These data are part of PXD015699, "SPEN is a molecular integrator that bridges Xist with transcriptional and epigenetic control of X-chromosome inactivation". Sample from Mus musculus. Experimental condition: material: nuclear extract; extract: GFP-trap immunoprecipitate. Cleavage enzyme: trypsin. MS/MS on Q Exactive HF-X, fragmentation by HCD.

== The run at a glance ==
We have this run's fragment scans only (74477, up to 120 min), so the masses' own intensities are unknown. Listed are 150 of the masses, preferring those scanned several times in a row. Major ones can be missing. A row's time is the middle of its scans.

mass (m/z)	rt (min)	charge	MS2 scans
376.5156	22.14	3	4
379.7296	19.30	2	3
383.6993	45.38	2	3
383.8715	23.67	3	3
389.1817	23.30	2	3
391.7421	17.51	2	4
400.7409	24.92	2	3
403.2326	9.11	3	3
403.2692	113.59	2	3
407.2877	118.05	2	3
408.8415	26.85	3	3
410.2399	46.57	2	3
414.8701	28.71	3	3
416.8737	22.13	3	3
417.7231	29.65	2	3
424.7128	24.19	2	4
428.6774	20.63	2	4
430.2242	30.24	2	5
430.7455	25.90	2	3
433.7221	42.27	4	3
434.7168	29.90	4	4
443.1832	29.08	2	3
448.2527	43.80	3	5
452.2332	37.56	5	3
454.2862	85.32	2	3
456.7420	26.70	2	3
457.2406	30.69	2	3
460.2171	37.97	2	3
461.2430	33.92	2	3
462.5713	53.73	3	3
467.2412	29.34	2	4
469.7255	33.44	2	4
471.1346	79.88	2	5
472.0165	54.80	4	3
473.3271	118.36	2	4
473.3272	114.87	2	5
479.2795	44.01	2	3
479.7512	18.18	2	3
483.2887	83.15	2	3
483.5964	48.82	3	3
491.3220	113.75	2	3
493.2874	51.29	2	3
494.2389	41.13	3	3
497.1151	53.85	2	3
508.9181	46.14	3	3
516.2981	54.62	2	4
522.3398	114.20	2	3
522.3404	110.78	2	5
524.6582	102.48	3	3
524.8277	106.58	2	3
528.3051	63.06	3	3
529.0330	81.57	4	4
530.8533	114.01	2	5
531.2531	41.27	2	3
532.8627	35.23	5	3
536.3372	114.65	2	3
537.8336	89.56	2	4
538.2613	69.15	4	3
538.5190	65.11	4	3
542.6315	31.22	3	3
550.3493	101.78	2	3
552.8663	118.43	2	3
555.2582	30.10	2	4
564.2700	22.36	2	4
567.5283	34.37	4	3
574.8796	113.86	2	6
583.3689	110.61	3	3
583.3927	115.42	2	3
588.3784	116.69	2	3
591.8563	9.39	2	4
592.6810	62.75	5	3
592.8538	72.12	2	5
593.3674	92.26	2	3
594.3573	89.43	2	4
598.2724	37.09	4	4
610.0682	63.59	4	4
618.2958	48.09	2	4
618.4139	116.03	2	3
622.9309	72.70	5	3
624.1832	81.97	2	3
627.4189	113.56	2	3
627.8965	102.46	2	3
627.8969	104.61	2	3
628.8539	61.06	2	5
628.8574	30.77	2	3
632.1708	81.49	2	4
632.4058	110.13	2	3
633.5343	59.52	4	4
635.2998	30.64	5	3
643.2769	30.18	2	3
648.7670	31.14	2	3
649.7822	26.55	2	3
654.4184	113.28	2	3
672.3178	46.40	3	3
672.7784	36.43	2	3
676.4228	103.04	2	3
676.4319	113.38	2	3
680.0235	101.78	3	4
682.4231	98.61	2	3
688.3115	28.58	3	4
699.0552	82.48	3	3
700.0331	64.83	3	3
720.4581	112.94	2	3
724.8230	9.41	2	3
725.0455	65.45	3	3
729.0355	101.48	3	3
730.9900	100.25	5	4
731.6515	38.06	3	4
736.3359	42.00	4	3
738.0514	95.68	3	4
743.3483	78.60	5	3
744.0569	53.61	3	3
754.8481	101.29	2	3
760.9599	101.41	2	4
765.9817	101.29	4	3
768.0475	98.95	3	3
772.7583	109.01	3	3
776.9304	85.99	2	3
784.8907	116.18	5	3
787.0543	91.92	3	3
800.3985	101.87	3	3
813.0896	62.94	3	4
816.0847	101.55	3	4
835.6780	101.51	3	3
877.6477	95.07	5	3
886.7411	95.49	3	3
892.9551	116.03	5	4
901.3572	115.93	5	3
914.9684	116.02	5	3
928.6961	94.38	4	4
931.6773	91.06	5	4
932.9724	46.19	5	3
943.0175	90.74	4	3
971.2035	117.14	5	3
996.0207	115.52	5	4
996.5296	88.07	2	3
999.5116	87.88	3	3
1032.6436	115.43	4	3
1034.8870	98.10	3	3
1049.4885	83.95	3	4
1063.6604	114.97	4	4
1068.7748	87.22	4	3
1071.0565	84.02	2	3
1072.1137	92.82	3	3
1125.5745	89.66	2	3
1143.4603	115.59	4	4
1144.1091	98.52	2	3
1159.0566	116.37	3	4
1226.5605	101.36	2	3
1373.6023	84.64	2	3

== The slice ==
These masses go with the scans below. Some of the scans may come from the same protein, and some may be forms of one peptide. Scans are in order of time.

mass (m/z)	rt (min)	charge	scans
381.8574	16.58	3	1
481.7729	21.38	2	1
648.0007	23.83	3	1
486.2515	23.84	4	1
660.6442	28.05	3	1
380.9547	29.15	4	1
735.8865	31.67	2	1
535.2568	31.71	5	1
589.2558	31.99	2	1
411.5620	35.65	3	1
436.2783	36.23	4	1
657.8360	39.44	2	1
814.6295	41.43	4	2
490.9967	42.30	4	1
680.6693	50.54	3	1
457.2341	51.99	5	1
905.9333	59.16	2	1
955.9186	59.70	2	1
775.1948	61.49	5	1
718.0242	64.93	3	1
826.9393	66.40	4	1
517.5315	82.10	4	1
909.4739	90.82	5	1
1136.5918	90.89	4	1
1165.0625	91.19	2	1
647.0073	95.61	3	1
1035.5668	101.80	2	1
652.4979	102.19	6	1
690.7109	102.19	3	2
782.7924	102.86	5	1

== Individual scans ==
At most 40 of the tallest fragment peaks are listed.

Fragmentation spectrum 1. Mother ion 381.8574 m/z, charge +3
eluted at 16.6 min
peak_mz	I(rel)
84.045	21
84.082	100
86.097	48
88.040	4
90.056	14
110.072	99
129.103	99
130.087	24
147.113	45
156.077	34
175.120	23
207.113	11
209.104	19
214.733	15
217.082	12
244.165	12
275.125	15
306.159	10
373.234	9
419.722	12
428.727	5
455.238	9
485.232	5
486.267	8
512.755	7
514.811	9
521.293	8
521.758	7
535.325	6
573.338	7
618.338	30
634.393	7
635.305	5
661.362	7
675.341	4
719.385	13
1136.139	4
Sequences that fit:
1. TDAHTPSKMR, 99%
Peak assignments:
175.120  y1
306.159  y2
521.293  y4
618.338  y5
719.385  y6
428.727  y7^2+
521.758  y9^2+
217.082  b2
485.232  b9^2+
419.722  y7-18^2+
455.238  y8-18^2+
512.755  y9-18^2+
84.082  K-17 immonium
88.040  D immonium
110.072  H immonium

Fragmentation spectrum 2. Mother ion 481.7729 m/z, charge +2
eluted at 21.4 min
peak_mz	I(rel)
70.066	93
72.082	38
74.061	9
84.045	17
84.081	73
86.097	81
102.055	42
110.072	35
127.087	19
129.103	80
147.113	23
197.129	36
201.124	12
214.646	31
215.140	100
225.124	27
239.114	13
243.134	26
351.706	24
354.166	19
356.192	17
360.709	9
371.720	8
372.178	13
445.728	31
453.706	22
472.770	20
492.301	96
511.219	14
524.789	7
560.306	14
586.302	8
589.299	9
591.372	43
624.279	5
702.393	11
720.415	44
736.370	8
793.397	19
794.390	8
Sequences that fit: none found

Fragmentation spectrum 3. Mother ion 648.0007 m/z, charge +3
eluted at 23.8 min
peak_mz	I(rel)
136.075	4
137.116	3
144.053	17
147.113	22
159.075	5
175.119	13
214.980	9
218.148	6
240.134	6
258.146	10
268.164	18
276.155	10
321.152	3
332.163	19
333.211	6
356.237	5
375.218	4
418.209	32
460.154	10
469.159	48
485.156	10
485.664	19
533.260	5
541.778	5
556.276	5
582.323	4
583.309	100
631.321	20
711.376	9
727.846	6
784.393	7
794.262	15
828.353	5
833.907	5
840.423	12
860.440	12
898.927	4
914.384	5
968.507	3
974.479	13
Sequences that fit:
1. RKAPEEEKNGGEELVEK, 99%
Peak assignments:
147.113  y1
276.155  y2
375.218  y3
860.440  y8
974.479  y9
356.237  b3
711.376  b6
840.423  b7
968.507  b8
541.778  b9^2+
727.846  b13^2+
784.393  b14^2+
833.907  b15^2+
258.146  y2-18
218.148  b4-18^2+
533.260  b9-17^2+

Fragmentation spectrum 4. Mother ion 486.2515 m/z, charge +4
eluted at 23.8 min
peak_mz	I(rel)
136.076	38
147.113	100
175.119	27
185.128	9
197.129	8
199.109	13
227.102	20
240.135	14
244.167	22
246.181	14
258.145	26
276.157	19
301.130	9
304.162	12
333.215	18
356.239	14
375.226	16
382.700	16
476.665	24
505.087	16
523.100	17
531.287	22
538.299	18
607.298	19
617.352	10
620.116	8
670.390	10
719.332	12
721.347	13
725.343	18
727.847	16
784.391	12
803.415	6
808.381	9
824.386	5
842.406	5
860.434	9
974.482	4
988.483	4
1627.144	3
Same neutral mass as scan 3, in a different charge state and at about the same time. Shared peaks include scan 3's b3, b13^2+, b14^2+, y1, y2, y3, y8 and y9.
Sequences that fit:
1. RKAPEEEKNGGEELVEK, 99%
Peak assignments:
147.113  y1
276.157  y2
375.226  y3
617.352  y5
803.415  y7
860.434  y8
974.482  y9
356.239  b3
727.847  b13^2+
784.391  b14^2+
258.145  y2-18
719.332  b13-17^2+
199.109  int. PE-28
227.102  int. PE

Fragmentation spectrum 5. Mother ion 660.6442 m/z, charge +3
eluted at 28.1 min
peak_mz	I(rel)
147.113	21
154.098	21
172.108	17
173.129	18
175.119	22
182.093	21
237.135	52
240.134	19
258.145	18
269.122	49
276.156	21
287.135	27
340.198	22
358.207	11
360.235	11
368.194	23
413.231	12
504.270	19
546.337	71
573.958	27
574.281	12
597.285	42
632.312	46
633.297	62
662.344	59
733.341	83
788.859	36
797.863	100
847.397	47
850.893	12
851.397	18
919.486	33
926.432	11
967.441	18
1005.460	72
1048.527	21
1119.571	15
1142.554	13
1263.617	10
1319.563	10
Sequences that fit:
1. AGGTVESDGSAESTGRLEEK, 99%
Peak assignments:
147.113  y1
276.156  y2
919.486  y8
1048.527  y9
1119.571  y10
1263.617  y12
632.312  y12^2+
733.341  y14^2+
797.863  y15^2+
847.397  y16^2+
926.432  y18^2+
287.135  b4
258.145  y2-18
788.859  y15-18^2+
269.122  b4-18
368.194  b5-18

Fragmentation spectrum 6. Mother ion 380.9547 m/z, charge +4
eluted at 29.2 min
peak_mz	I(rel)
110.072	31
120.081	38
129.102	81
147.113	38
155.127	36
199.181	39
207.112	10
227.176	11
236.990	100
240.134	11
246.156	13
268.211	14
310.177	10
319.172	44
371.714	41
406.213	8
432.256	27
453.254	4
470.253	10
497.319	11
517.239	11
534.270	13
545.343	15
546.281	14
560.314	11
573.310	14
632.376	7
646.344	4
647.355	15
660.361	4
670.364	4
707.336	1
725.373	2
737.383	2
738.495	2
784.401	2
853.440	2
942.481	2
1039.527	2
Sequences that fit:
1. AGQKPPGTNSIWHK, 90%
Peak assignments:
147.113  y1
470.253  y3
670.364  y5
784.401  y6
942.481  y8
1039.527  y9
725.373  y13^2+
737.383  b8
129.102  y1-18
110.072  H immonium

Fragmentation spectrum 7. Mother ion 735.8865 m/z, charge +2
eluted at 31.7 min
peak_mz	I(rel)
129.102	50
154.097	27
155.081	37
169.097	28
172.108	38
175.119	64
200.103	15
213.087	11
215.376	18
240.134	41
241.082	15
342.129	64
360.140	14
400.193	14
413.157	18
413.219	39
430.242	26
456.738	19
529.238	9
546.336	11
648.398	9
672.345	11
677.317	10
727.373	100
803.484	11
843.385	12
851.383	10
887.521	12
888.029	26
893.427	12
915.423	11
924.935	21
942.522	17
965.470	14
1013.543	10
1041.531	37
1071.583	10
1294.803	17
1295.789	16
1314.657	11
Sequences that fit:
1. RNEESGAVVVPGTR, 90%
Peak assignments:
175.119  y1
430.242  y4
942.522  y10
1071.583  y11
1314.657  y13
400.193  b3
529.238  b4
843.385  b8
1041.531  b10
413.219  y4-17
1013.543  a10
727.373  p-17^2+

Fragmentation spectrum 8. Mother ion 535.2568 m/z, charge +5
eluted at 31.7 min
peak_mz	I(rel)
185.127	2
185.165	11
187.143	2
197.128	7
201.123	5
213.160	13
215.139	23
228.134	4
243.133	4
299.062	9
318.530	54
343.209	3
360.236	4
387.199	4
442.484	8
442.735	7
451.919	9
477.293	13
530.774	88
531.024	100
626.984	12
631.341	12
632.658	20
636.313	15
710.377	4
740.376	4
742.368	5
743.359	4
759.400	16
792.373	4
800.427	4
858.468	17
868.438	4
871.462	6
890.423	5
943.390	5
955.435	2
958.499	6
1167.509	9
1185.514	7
Sequences that fit: unidentified

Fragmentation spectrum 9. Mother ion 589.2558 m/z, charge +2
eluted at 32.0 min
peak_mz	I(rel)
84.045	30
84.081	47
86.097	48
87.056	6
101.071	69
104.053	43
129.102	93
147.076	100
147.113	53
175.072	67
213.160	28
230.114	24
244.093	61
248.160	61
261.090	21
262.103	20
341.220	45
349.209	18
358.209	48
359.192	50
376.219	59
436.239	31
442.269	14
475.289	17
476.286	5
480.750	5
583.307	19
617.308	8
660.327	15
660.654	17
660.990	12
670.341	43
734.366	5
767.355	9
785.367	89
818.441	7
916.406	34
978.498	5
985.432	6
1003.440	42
Sequences that fit:
1. SSSMDSFSTTK, 99%
Peak assignments:
147.113  y1
248.160  y2
349.209  y3
436.239  y4
583.307  y5
670.341  y6
785.367  y7
916.406  y8
1003.440  y9
175.072  b2
262.103  b3
129.102  y1-18
767.355  y7-18
985.432  y9-18
244.093  b3-18
147.076  a2
84.081  K-17 immonium
104.053  M immonium

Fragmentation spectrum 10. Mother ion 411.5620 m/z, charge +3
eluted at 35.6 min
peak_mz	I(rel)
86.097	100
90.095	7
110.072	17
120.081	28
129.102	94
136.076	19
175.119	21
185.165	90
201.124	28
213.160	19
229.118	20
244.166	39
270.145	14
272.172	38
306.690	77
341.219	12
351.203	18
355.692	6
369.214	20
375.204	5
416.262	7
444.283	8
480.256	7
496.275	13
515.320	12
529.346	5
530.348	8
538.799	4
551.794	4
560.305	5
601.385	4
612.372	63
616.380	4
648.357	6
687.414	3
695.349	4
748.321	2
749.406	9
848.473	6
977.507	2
Sequences that fit:
1. GVVEVTHDLQK[Label:13C(6)15N(2)], 55%
Peak assignments:
648.357  y5
749.406  y6
375.204  y6^2+
848.473  y7
977.507  y8
538.799  y9^2+
480.256  y8-18^2+
129.102  a2
86.097  L/I immonium
110.072  H immonium

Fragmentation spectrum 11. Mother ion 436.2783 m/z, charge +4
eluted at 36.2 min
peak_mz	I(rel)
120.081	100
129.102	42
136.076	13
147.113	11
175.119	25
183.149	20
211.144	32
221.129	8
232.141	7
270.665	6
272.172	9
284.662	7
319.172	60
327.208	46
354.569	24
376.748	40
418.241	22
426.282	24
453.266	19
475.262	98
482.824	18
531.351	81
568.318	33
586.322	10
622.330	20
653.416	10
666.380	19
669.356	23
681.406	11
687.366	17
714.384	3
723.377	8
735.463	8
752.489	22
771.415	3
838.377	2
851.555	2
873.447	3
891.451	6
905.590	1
Sequences that fit:
1. RKGPELPLVPVKRPR, 99%
Peak assignments:
175.119  y1
272.172  y2
752.489  y6
376.748  y6^2+
851.555  y7
426.282  y7^2+
482.824  y8^2+
531.351  y9^2+
354.569  y9^3+
568.318  b5
284.662  b5^2+
681.406  b6
735.463  y6-17

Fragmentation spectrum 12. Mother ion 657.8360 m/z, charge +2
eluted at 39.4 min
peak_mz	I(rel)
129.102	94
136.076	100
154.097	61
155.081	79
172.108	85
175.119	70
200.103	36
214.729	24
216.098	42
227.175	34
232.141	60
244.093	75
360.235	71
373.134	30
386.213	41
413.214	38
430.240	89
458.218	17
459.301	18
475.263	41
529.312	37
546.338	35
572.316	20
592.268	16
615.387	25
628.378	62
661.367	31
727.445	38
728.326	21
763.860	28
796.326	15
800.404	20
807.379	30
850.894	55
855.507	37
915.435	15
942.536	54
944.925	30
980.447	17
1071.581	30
Compared with scan 7, this peptide measures about 156.10 Da lighter. Recurring here: scan 7's y1, y4, y10 and y11. Shifted by that mass: scan 7's b3 to 244.093 (b2 here), b4 to 373.134 (b3 here).
Sequences that fit:
1. NEESGAVVVPGTR, 99%
Peak assignments:
175.119  y1
430.240  y4
529.312  y5
628.378  y6
727.445  y7
855.507  y9
942.536  y10
1071.581  y11
244.093  b2
373.134  b3
413.214  y4-17
216.098  a2

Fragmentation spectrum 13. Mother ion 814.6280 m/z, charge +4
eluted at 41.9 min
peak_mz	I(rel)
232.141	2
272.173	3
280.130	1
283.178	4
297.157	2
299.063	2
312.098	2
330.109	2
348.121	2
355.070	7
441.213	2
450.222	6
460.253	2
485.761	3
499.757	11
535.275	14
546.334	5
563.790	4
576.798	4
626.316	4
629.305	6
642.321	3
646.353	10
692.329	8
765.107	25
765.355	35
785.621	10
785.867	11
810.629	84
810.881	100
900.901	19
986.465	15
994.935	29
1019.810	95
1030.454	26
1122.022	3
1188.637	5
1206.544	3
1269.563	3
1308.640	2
Sequences that fit: unknown

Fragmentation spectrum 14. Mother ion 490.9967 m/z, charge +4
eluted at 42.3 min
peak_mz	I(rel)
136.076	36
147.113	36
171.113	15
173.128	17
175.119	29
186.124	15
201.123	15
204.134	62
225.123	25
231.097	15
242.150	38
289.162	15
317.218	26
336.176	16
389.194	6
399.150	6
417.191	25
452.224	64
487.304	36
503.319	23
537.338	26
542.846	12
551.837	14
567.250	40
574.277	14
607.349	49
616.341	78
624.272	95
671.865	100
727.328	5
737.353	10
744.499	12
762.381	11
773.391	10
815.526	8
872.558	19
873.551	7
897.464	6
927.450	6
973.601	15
Sequences that fit:
1. RMEIDKHSLNIGDYNR, 99%
Peak assignments:
175.119  y1
289.162  y2
452.224  y3
567.250  y4
624.272  y5
737.353  y6
417.191  b3
773.391  b6
389.194  a3
136.076  Y immonium

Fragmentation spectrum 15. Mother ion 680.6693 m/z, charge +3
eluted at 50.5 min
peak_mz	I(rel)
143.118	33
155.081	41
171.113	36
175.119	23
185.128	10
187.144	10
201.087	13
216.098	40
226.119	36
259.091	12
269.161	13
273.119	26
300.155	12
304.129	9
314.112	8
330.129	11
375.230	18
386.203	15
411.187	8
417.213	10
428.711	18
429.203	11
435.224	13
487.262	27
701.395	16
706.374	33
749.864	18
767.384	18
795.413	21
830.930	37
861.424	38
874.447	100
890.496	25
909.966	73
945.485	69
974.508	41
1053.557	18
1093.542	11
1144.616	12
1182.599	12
Sequences that fit:
1. VAEELGMQEYAITNDKTK, 90%
Peak assignments:
706.374  y6
890.496  y8
1053.557  y9
1182.599  y10
749.864  y13^2+
171.113  b2
300.155  b3
429.203  b4
411.187  b4-18
143.118  a2
330.129  int. AEE

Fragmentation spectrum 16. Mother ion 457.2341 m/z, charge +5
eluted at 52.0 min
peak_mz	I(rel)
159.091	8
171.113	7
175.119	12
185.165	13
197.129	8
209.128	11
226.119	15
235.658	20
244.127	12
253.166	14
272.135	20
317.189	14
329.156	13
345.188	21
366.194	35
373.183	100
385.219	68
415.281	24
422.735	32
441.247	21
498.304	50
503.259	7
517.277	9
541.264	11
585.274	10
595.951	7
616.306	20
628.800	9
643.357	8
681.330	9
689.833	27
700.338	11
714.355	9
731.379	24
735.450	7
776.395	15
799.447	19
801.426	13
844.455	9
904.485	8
Sequences that fit:
1. LRDLYDKFEEELGNRQEK, 90%
Peak assignments:
731.379  y6
366.194  y6^2+
844.455  y7
422.735  y7^2+
616.306  y10^2+
689.833  y11^2+
541.264  y13^3+
385.219  b3
498.304  b4
776.395  b6
904.485  b7
714.355  y6-17
253.166  b2-17
643.357  b5-18
517.277  b8-18^2+
171.113  int. LG
244.127  int. DK
272.135  int. RD

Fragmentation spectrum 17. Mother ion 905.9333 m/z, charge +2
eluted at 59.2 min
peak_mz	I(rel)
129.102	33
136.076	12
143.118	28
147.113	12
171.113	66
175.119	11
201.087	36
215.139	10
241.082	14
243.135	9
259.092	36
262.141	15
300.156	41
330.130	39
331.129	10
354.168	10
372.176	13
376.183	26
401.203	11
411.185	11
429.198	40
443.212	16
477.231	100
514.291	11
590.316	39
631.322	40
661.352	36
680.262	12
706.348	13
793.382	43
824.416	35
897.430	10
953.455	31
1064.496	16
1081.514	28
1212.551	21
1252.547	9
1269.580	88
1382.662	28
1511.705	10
Compared with scan 15, this peptide measures about 229.13 Da lighter. Shared peaks include scan 15's b2, b3 and b4. Moved by the same mass: that scan's y6 to 477.231 (y4 here), y8 to 661.352 (y6 here), y9 to 824.416 (y7 here), y10 to 953.455 (y8 here).
Sequences that fit:
1. VAEELGMQEYAITNDK, 99%
Peak assignments:
147.113  y1
262.141  y2
376.183  y3
477.231  y4
590.316  y5
661.352  y6
824.416  y7
953.455  y8
1081.514  y9
1212.551  y10
1269.580  y11
1382.662  y12
1511.705  y13
171.113  b2
300.156  b3
429.198  b4
129.102  y1-18
1064.496  y9-17
1252.547  y11-17
411.185  b4-18
143.118  a2
401.203  a4
201.087  int. AE
215.139  int. IT
241.082  int. EE-18
243.135  int. EL
259.092  int. EE
330.130  int. AEE
354.168  int. EEL-18
372.176  int. EEL
443.212  int. AEEL
136.076  Y immonium

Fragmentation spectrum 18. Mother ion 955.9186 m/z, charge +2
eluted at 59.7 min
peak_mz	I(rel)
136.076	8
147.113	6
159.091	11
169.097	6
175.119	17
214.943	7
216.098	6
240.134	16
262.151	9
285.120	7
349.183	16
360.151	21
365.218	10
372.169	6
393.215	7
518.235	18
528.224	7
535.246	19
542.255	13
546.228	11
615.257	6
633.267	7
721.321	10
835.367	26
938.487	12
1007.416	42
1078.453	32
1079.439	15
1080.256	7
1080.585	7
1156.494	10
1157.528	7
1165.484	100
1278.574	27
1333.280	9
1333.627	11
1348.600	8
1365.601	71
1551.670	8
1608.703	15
Sequences that fit:
1. SSQGWSISAGDNWGESSR, 99%
Peak assignments:
175.119  y1
262.151  y2
349.183  y3
535.246  y5
721.321  y6
835.367  y7
1007.416  y9
1078.453  y10
1165.484  y11
1278.574  y12
1365.601  y13
1551.670  y14
1608.703  y15
360.151  b4
546.228  b5
633.267  b6
285.120  b3-18
528.224  b5-18
615.257  b6-18
518.235  a5
216.098  int. SQ
159.091  W immonium

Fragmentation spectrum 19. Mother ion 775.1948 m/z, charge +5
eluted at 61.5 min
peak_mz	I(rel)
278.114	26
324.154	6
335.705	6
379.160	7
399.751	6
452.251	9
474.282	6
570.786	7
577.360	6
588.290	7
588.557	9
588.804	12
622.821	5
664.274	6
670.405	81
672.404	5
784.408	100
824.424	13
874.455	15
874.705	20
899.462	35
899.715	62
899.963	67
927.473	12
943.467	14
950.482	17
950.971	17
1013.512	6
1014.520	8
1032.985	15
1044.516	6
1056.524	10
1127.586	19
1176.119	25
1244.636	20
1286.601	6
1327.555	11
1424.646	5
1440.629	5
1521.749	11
Sequences that fit:
1. NYTSIKEKEAEEVPPEKTEEEEEELLKPVWIR, 90%
Peak assignments:
474.282  y3
670.405  y5
335.705  y5^2+
399.751  y6^2+
577.360  y9^2+
899.963  y14^2+
950.482  y15^2+
1014.520  y16^2+
1127.586  y18^2+
1176.119  y19^2+
784.408  y19^3+
278.114  b2
379.160  b3
1521.749  b13
1424.646  b24^2+
1286.601  b22-18^2+
324.154  int. PPE
452.251  int. PPEK

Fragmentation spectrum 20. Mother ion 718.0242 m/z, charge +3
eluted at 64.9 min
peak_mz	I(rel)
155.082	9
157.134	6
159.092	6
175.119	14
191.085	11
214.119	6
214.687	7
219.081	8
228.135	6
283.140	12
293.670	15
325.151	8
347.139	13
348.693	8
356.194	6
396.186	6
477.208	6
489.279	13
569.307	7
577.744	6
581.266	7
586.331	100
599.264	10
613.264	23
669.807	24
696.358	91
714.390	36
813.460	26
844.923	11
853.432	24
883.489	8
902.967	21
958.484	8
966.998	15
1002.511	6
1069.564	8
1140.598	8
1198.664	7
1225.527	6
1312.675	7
Sequences that fit: unknown

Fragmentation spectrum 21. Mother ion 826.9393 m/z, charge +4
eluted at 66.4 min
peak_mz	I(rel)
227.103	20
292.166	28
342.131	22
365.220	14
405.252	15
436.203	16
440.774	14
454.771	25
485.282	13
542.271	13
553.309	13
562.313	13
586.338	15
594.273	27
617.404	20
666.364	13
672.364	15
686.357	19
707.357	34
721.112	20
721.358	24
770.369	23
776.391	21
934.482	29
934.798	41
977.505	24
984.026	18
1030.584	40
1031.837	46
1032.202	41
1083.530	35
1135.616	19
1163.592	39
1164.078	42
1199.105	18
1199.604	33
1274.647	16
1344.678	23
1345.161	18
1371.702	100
Sequences that fit:
1. VLYKLPGHAGSINEVAFHPDEPIILSASSDK, 90%
Peak assignments:
436.203  y4
594.273  y6
707.357  y7
1030.584  y10
1274.647  y12
1371.702  y13
686.357  y13^2+
1163.592  y22^2+
1199.105  y23^2+
1344.678  y26^2+
934.482  y27^3+
617.404  b5
454.771  b8^2+
562.313  b11^2+
553.309  b11-18^2+
227.103  int. EP
292.166  int. YK
342.131  int. PDE
405.252  int. LYK
1199.604  y23^2+ iso1

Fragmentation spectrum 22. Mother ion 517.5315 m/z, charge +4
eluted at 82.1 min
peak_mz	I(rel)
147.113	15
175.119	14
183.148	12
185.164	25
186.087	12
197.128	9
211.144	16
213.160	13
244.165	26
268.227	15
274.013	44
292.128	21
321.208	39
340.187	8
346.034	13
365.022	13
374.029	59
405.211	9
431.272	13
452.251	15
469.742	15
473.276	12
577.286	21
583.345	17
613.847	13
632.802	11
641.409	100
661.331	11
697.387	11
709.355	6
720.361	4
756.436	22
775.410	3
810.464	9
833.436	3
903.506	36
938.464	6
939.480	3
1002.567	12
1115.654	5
Sequences that fit:
1. ANNTFLYQLVFDPIQRK, 99%
Peak assignments:
147.113  y1
431.272  y3
641.409  y5
321.208  y5^2+
756.436  y6
903.506  y7
452.251  y7^2+
1002.567  y8
1115.654  y9
186.087  b2
661.331  b6
613.847  y10-17^2+
183.148  int. PI-28
185.164  int. LV-28
211.144  int. PI
213.160  int. LV
292.128  int. YQ
405.211  int. LYQ

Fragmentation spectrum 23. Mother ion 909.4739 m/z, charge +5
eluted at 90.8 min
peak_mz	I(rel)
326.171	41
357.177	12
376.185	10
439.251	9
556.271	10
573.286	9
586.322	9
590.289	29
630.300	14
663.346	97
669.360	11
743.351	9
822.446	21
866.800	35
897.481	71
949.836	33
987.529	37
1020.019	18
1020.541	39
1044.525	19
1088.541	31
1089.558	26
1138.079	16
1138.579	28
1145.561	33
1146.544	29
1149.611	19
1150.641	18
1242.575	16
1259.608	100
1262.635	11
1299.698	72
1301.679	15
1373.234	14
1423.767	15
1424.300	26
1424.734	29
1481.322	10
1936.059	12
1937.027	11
Sequences that fit:
1. IDQLDREQFNPEVITFPIIVHFGIRPAQLSYAGDPQYQK, 90%
Peak assignments:
663.346  y5
1020.019  y18^2+
1088.541  y19^2+
1138.079  y20^2+
1299.698  y23^2+
866.800  y23^3+
1373.234  y24^2+
1423.767  y25^2+
357.177  b3
1145.561  b9
573.286  b9^2+
1259.608  b10
630.300  b10^2+
743.351  b12^2+
1242.575  b10-17
326.171  int. PEV
1138.579  y20^2+ iso1

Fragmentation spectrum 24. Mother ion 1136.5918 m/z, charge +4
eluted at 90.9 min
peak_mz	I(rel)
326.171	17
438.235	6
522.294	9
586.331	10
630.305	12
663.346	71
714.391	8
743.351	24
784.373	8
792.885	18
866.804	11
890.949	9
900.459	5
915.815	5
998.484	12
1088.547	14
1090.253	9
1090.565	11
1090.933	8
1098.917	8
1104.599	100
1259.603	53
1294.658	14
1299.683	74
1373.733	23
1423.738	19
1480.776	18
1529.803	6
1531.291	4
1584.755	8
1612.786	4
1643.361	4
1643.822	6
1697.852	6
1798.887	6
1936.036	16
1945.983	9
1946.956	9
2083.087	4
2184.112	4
The same neutral mass as scan 23, at another charge and at about the same time. Recurring here: scan 23's b10, b10^2+, b12^2+, y5, y19^2+, y23^2+, y23^3+ and y25^2+.
Sequences that fit:
1. IDQLDREQFNPEVITFPIIVHFGIRPAQLSYAGDPQYQK, 90%
Peak assignments:
438.235  y3
663.346  y5
1088.547  y19^2+
1299.683  y23^2+
866.804  y23^3+
915.815  y24^3+
1423.738  y25^2+
1529.803  y27^2+
998.484  b8
1259.603  b10
630.305  b10^2+
743.351  b12^2+
1584.755  b13
792.885  b13^2+
1697.852  b14
1798.887  b15
1945.983  b16
784.373  b13-17^2+
890.949  b15-18^2+
1480.776  b25-18^2+
326.171  int. PEV

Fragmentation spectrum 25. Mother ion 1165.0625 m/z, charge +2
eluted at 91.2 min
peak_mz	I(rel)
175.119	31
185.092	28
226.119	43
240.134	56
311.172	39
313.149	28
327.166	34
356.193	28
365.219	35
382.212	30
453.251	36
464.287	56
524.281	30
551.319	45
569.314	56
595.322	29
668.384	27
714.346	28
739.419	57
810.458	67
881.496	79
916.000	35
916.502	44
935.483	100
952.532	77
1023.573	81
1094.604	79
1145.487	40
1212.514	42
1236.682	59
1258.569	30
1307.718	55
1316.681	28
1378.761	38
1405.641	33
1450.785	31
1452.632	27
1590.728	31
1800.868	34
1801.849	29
Sequences that fit:
1. GISSPSPINAFLSVDHLGGGGESM, 60%
Peak assignments:
1145.487  y12
1258.569  y13
1405.641  y14
1590.728  y16
1800.868  y18
240.134  b3-18
327.166  b4-18

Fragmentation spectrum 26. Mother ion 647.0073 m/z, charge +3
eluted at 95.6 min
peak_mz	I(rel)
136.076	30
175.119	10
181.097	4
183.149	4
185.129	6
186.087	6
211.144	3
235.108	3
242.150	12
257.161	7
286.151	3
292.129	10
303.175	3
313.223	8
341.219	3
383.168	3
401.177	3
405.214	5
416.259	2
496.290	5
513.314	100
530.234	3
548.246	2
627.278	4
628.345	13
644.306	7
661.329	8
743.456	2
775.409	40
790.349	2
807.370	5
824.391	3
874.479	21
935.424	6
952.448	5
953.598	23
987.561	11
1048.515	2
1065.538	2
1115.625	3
Against scan 22, the neutral mass is about 128.10 Da lighter. Recurring here: scan 22's b2 and b6. Shifted by that mass, divided by the ion's charge: scan 22's y3 to 303.175 (y2 here), y5 to 513.314 (y4 here), y5^2+ to 257.161 (y4^2+ here), y6 to 628.345 (y5 here), y7 to 775.409 (y6 here).
Sequences that fit:
1. ANNTFLYQLVFDPIQR, 99%
Peak assignments:
175.119  y1
303.175  y2
416.259  y3
513.314  y4
257.161  y4^2+
628.345  y5
775.409  y6
874.479  y7
987.561  y8
1115.625  y9
186.087  b2
401.177  b4
548.246  b5
661.329  b6
824.391  b7
952.448  b8
1065.538  b9
286.151  y2-17
496.290  y4-17
383.168  b4-18
530.234  b5-18
644.306  b6-17
807.370  b7-17
935.424  b8-17
1048.515  b9-17
183.149  int. PI-28
211.144  int. PI
292.129  int. YQ
405.214  int. LYQ
136.076  Y immonium
Likely co-fragmented peptide: LAGVPLIGWVLR [z=2] - b2 185.129, b3 242.150, b4 341.219, y6 743.456, y8 953.598

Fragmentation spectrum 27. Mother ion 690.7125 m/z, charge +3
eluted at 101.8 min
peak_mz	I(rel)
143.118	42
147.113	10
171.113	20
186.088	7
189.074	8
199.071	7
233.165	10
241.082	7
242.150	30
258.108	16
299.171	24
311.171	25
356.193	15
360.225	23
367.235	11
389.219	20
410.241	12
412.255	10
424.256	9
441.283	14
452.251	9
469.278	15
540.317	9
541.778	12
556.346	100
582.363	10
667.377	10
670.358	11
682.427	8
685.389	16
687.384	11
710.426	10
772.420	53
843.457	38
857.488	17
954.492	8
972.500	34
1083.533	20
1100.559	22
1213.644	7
Sequences that fit:
1. GIQGLLQFIQEASEPVNVK, 99%
Peak assignments:
147.113  y1
360.225  y3
556.346  y5
685.389  y6
772.420  y7
843.457  y8
972.500  y9
1100.559  y10
1213.644  y11
171.113  b2
299.171  b3
356.193  b4
469.278  b5
582.363  b6
710.426  b7
857.488  b8
441.283  y4-18
667.377  y6-18
954.492  y9-18
1083.533  y10-17
541.778  y10-18^2+
452.251  b5-17
143.118  a2
682.427  a7
186.088  int. QG
242.150  int. IQ
258.108  int. QE
311.171  int. PVN
389.219  int. LQF
410.241  int. PVNV
412.255  int. IQGL

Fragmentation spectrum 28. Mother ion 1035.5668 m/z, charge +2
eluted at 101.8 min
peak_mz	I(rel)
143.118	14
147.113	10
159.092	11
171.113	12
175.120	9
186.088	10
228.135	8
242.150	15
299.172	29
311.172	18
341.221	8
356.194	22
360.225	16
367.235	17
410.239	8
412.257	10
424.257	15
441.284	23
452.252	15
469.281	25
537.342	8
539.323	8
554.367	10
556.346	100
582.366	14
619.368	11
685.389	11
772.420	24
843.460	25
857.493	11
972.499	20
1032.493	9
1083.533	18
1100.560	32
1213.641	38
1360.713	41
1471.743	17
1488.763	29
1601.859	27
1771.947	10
Same neutral mass as scan 27, in a different charge state and at about the same time. The peaks in common include that scan's y3, y5, y6, y7, y8, y9, y10 and y11.
Sequences that fit:
1. GIQGLLQFIQEASEPVNVK, 99%
Peak assignments:
147.113  y1
360.225  y3
556.346  y5
685.389  y6
772.420  y7
843.460  y8
972.499  y9
1100.560  y10
1213.641  y11
1360.713  y12
1488.763  y13
1601.859  y14
1771.947  y16
171.113  b2
299.172  b3
356.194  b4
469.281  b5
582.366  b6
857.493  b8
441.284  y4-18
539.323  y5-17
1083.533  y10-17
1471.743  y13-17
452.252  b5-17
143.118  a2
554.367  a6
186.088  int. QG
242.150  int. IQ
311.172  int. PVN
410.239  int. PVNV
412.257  int. IQGL

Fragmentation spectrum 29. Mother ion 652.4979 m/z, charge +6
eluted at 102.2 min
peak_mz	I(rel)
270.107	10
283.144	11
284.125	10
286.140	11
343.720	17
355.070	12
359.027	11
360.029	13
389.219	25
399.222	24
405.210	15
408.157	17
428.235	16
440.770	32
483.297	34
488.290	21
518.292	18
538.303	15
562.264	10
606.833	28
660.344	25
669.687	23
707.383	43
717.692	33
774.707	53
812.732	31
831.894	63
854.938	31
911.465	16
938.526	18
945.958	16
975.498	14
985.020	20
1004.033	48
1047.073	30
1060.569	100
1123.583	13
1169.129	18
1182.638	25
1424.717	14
Sequences that fit:
1. MEFLGDSIMQLVATEYLFIHFPDHHEGHLTLLR, 90%
Peak assignments:
938.526  y8
538.303  y9^2+
606.833  y10^2+
1424.717  y12
854.938  y14^2+
911.465  y15^2+
985.020  y16^2+
408.157  b3

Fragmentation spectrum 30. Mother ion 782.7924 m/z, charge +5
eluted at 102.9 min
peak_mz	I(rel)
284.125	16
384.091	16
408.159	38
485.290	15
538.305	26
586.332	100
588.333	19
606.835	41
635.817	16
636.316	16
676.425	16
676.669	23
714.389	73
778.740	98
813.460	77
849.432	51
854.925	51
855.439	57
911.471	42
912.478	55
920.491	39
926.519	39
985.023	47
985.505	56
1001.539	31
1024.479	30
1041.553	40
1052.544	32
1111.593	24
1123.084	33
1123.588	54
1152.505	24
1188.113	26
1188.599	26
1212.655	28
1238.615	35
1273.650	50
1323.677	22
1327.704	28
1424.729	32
The same neutral mass as scan 29, at another charge. The peaks in common include scan 29's b3, y9^2+, y10^2+, y12, y14^2+, y15^2+ and y16^2+.
Sequences that fit:
1. MEFLGDSIMQLVATEYLFIHFPDHHEGHLTLLR, 90%
Peak assignments:
538.305  y9^2+
1212.655  y10
606.835  y10^2+
1327.704  y11
1424.729  y12
854.925  y14^2+
911.471  y15^2+
985.023  y16^2+
1041.553  y17^2+
1123.084  y18^2+
1273.650  y21^2+
849.432  y21^3+
408.159  b3
1152.505  b10
1123.588  y18^2+ iso1

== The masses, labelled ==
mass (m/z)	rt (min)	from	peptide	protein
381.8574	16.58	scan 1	TDAHTPSKMR	Exo1
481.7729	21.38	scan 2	unlabelled	-
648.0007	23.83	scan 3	RKAPEEEKNGGEELVEK	Ilkap
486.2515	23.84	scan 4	RKAPEEEKNGGEELVEK	Ilkap
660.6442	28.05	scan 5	AGGTVESDGSAESTGRLEEK	Tnrc6a
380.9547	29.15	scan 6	AGQKPPGTNSIWHK	Exo1
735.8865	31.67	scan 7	RNEESGAVVVPGTR	Exo1
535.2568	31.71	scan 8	unlabelled	-
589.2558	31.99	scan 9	SSSMDSFSTTK	Exo1
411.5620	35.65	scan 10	GVVEVTHDLQK[Label:13C(6)15N(2)] (uncertain)	Serpinh1, if the peptide is right
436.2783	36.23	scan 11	RKGPELPLVPVKRPR	Snrnp40
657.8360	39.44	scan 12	NEESGAVVVPGTR	Exo1
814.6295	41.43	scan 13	unlabelled	-
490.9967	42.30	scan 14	RMEIDKHSLNIGDYNR	Tnrc6a
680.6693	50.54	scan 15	VAEELGMQEYAITNDKTK	Drosha
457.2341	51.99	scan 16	LRDLYDKFEEELGNRQEK	Drosha
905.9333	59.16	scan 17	VAEELGMQEYAITNDK	Drosha
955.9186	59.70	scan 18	SSQGWSISAGDNWGESSR	Tnrc6a
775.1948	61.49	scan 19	NYTSIKEKEAEEVPPEKTEEEEEELLKPVWIR	Drosha
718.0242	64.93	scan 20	unlabelled	-
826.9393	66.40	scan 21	VLYKLPGHAGSINEVAFHPDEPIILSASSDK	Snrnp40
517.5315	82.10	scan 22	ANNTFLYQLVFDPIQRK	Exo1
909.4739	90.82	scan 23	IDQLDREQFNPEVITFPIIVHFGIRPAQLSYAGDPQYQK	Drosha
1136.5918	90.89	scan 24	IDQLDREQFNPEVITFPIIVHFGIRPAQLSYAGDPQYQK	Drosha
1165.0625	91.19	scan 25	GISSPSPINAFLSVDHLGGGGESM (uncertain)	Tnrc6a, if the peptide is right
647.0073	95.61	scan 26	ANNTFLYQLVFDPIQR	Exo1
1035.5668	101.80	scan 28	GIQGLLQFIQEASEPVNVK	Exo1
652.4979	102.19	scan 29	MEFLGDSIMQLVATEYLFIHFPDHHEGHLTLLR	Drosha
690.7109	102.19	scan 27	GIQGLLQFIQEASEPVNVK	Exo1
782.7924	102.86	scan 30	MEFLGDSIMQLVATEYLFIHFPDHHEGHLTLLR	Drosha

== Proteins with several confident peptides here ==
- Scans 1, 6, 7, 9, 12, 22, 26, 27 and 28: 8 peptides of Exonuclease 1 (Exo1, Q9QZ11). These scans cover residues 2-20, 278-294, 359-372, 469-478, 488-501 and 735-745 of its 837 residues.
- Scans 5, 14 and 18: 3 peptides of Trinucleotide repeat-containing gene 6A protein (Tnrc6a, Q3UHK8). These scans cover residues 651-670, 830-847 and 1223-1238 of its 1896 residues. Scan 25 may belong here too.
- Scans 11 and 21: 2 peptides of U5 small nuclear ribonucleoprotein 40 kDa protein (Snrnp40, Q6PE01). These scans cover residues 7-21 and 320-350 of its 358 residues.
- Scans 15, 16, 17, 19, 23, 24, 29 and 30: 6 peptides of Ribonuclease 3 (Drosha, Q5HZJ0). These scans cover residues 382-413, 440-457, 753-791, 1145-1177 and 1189-1206 of its 1373 residues.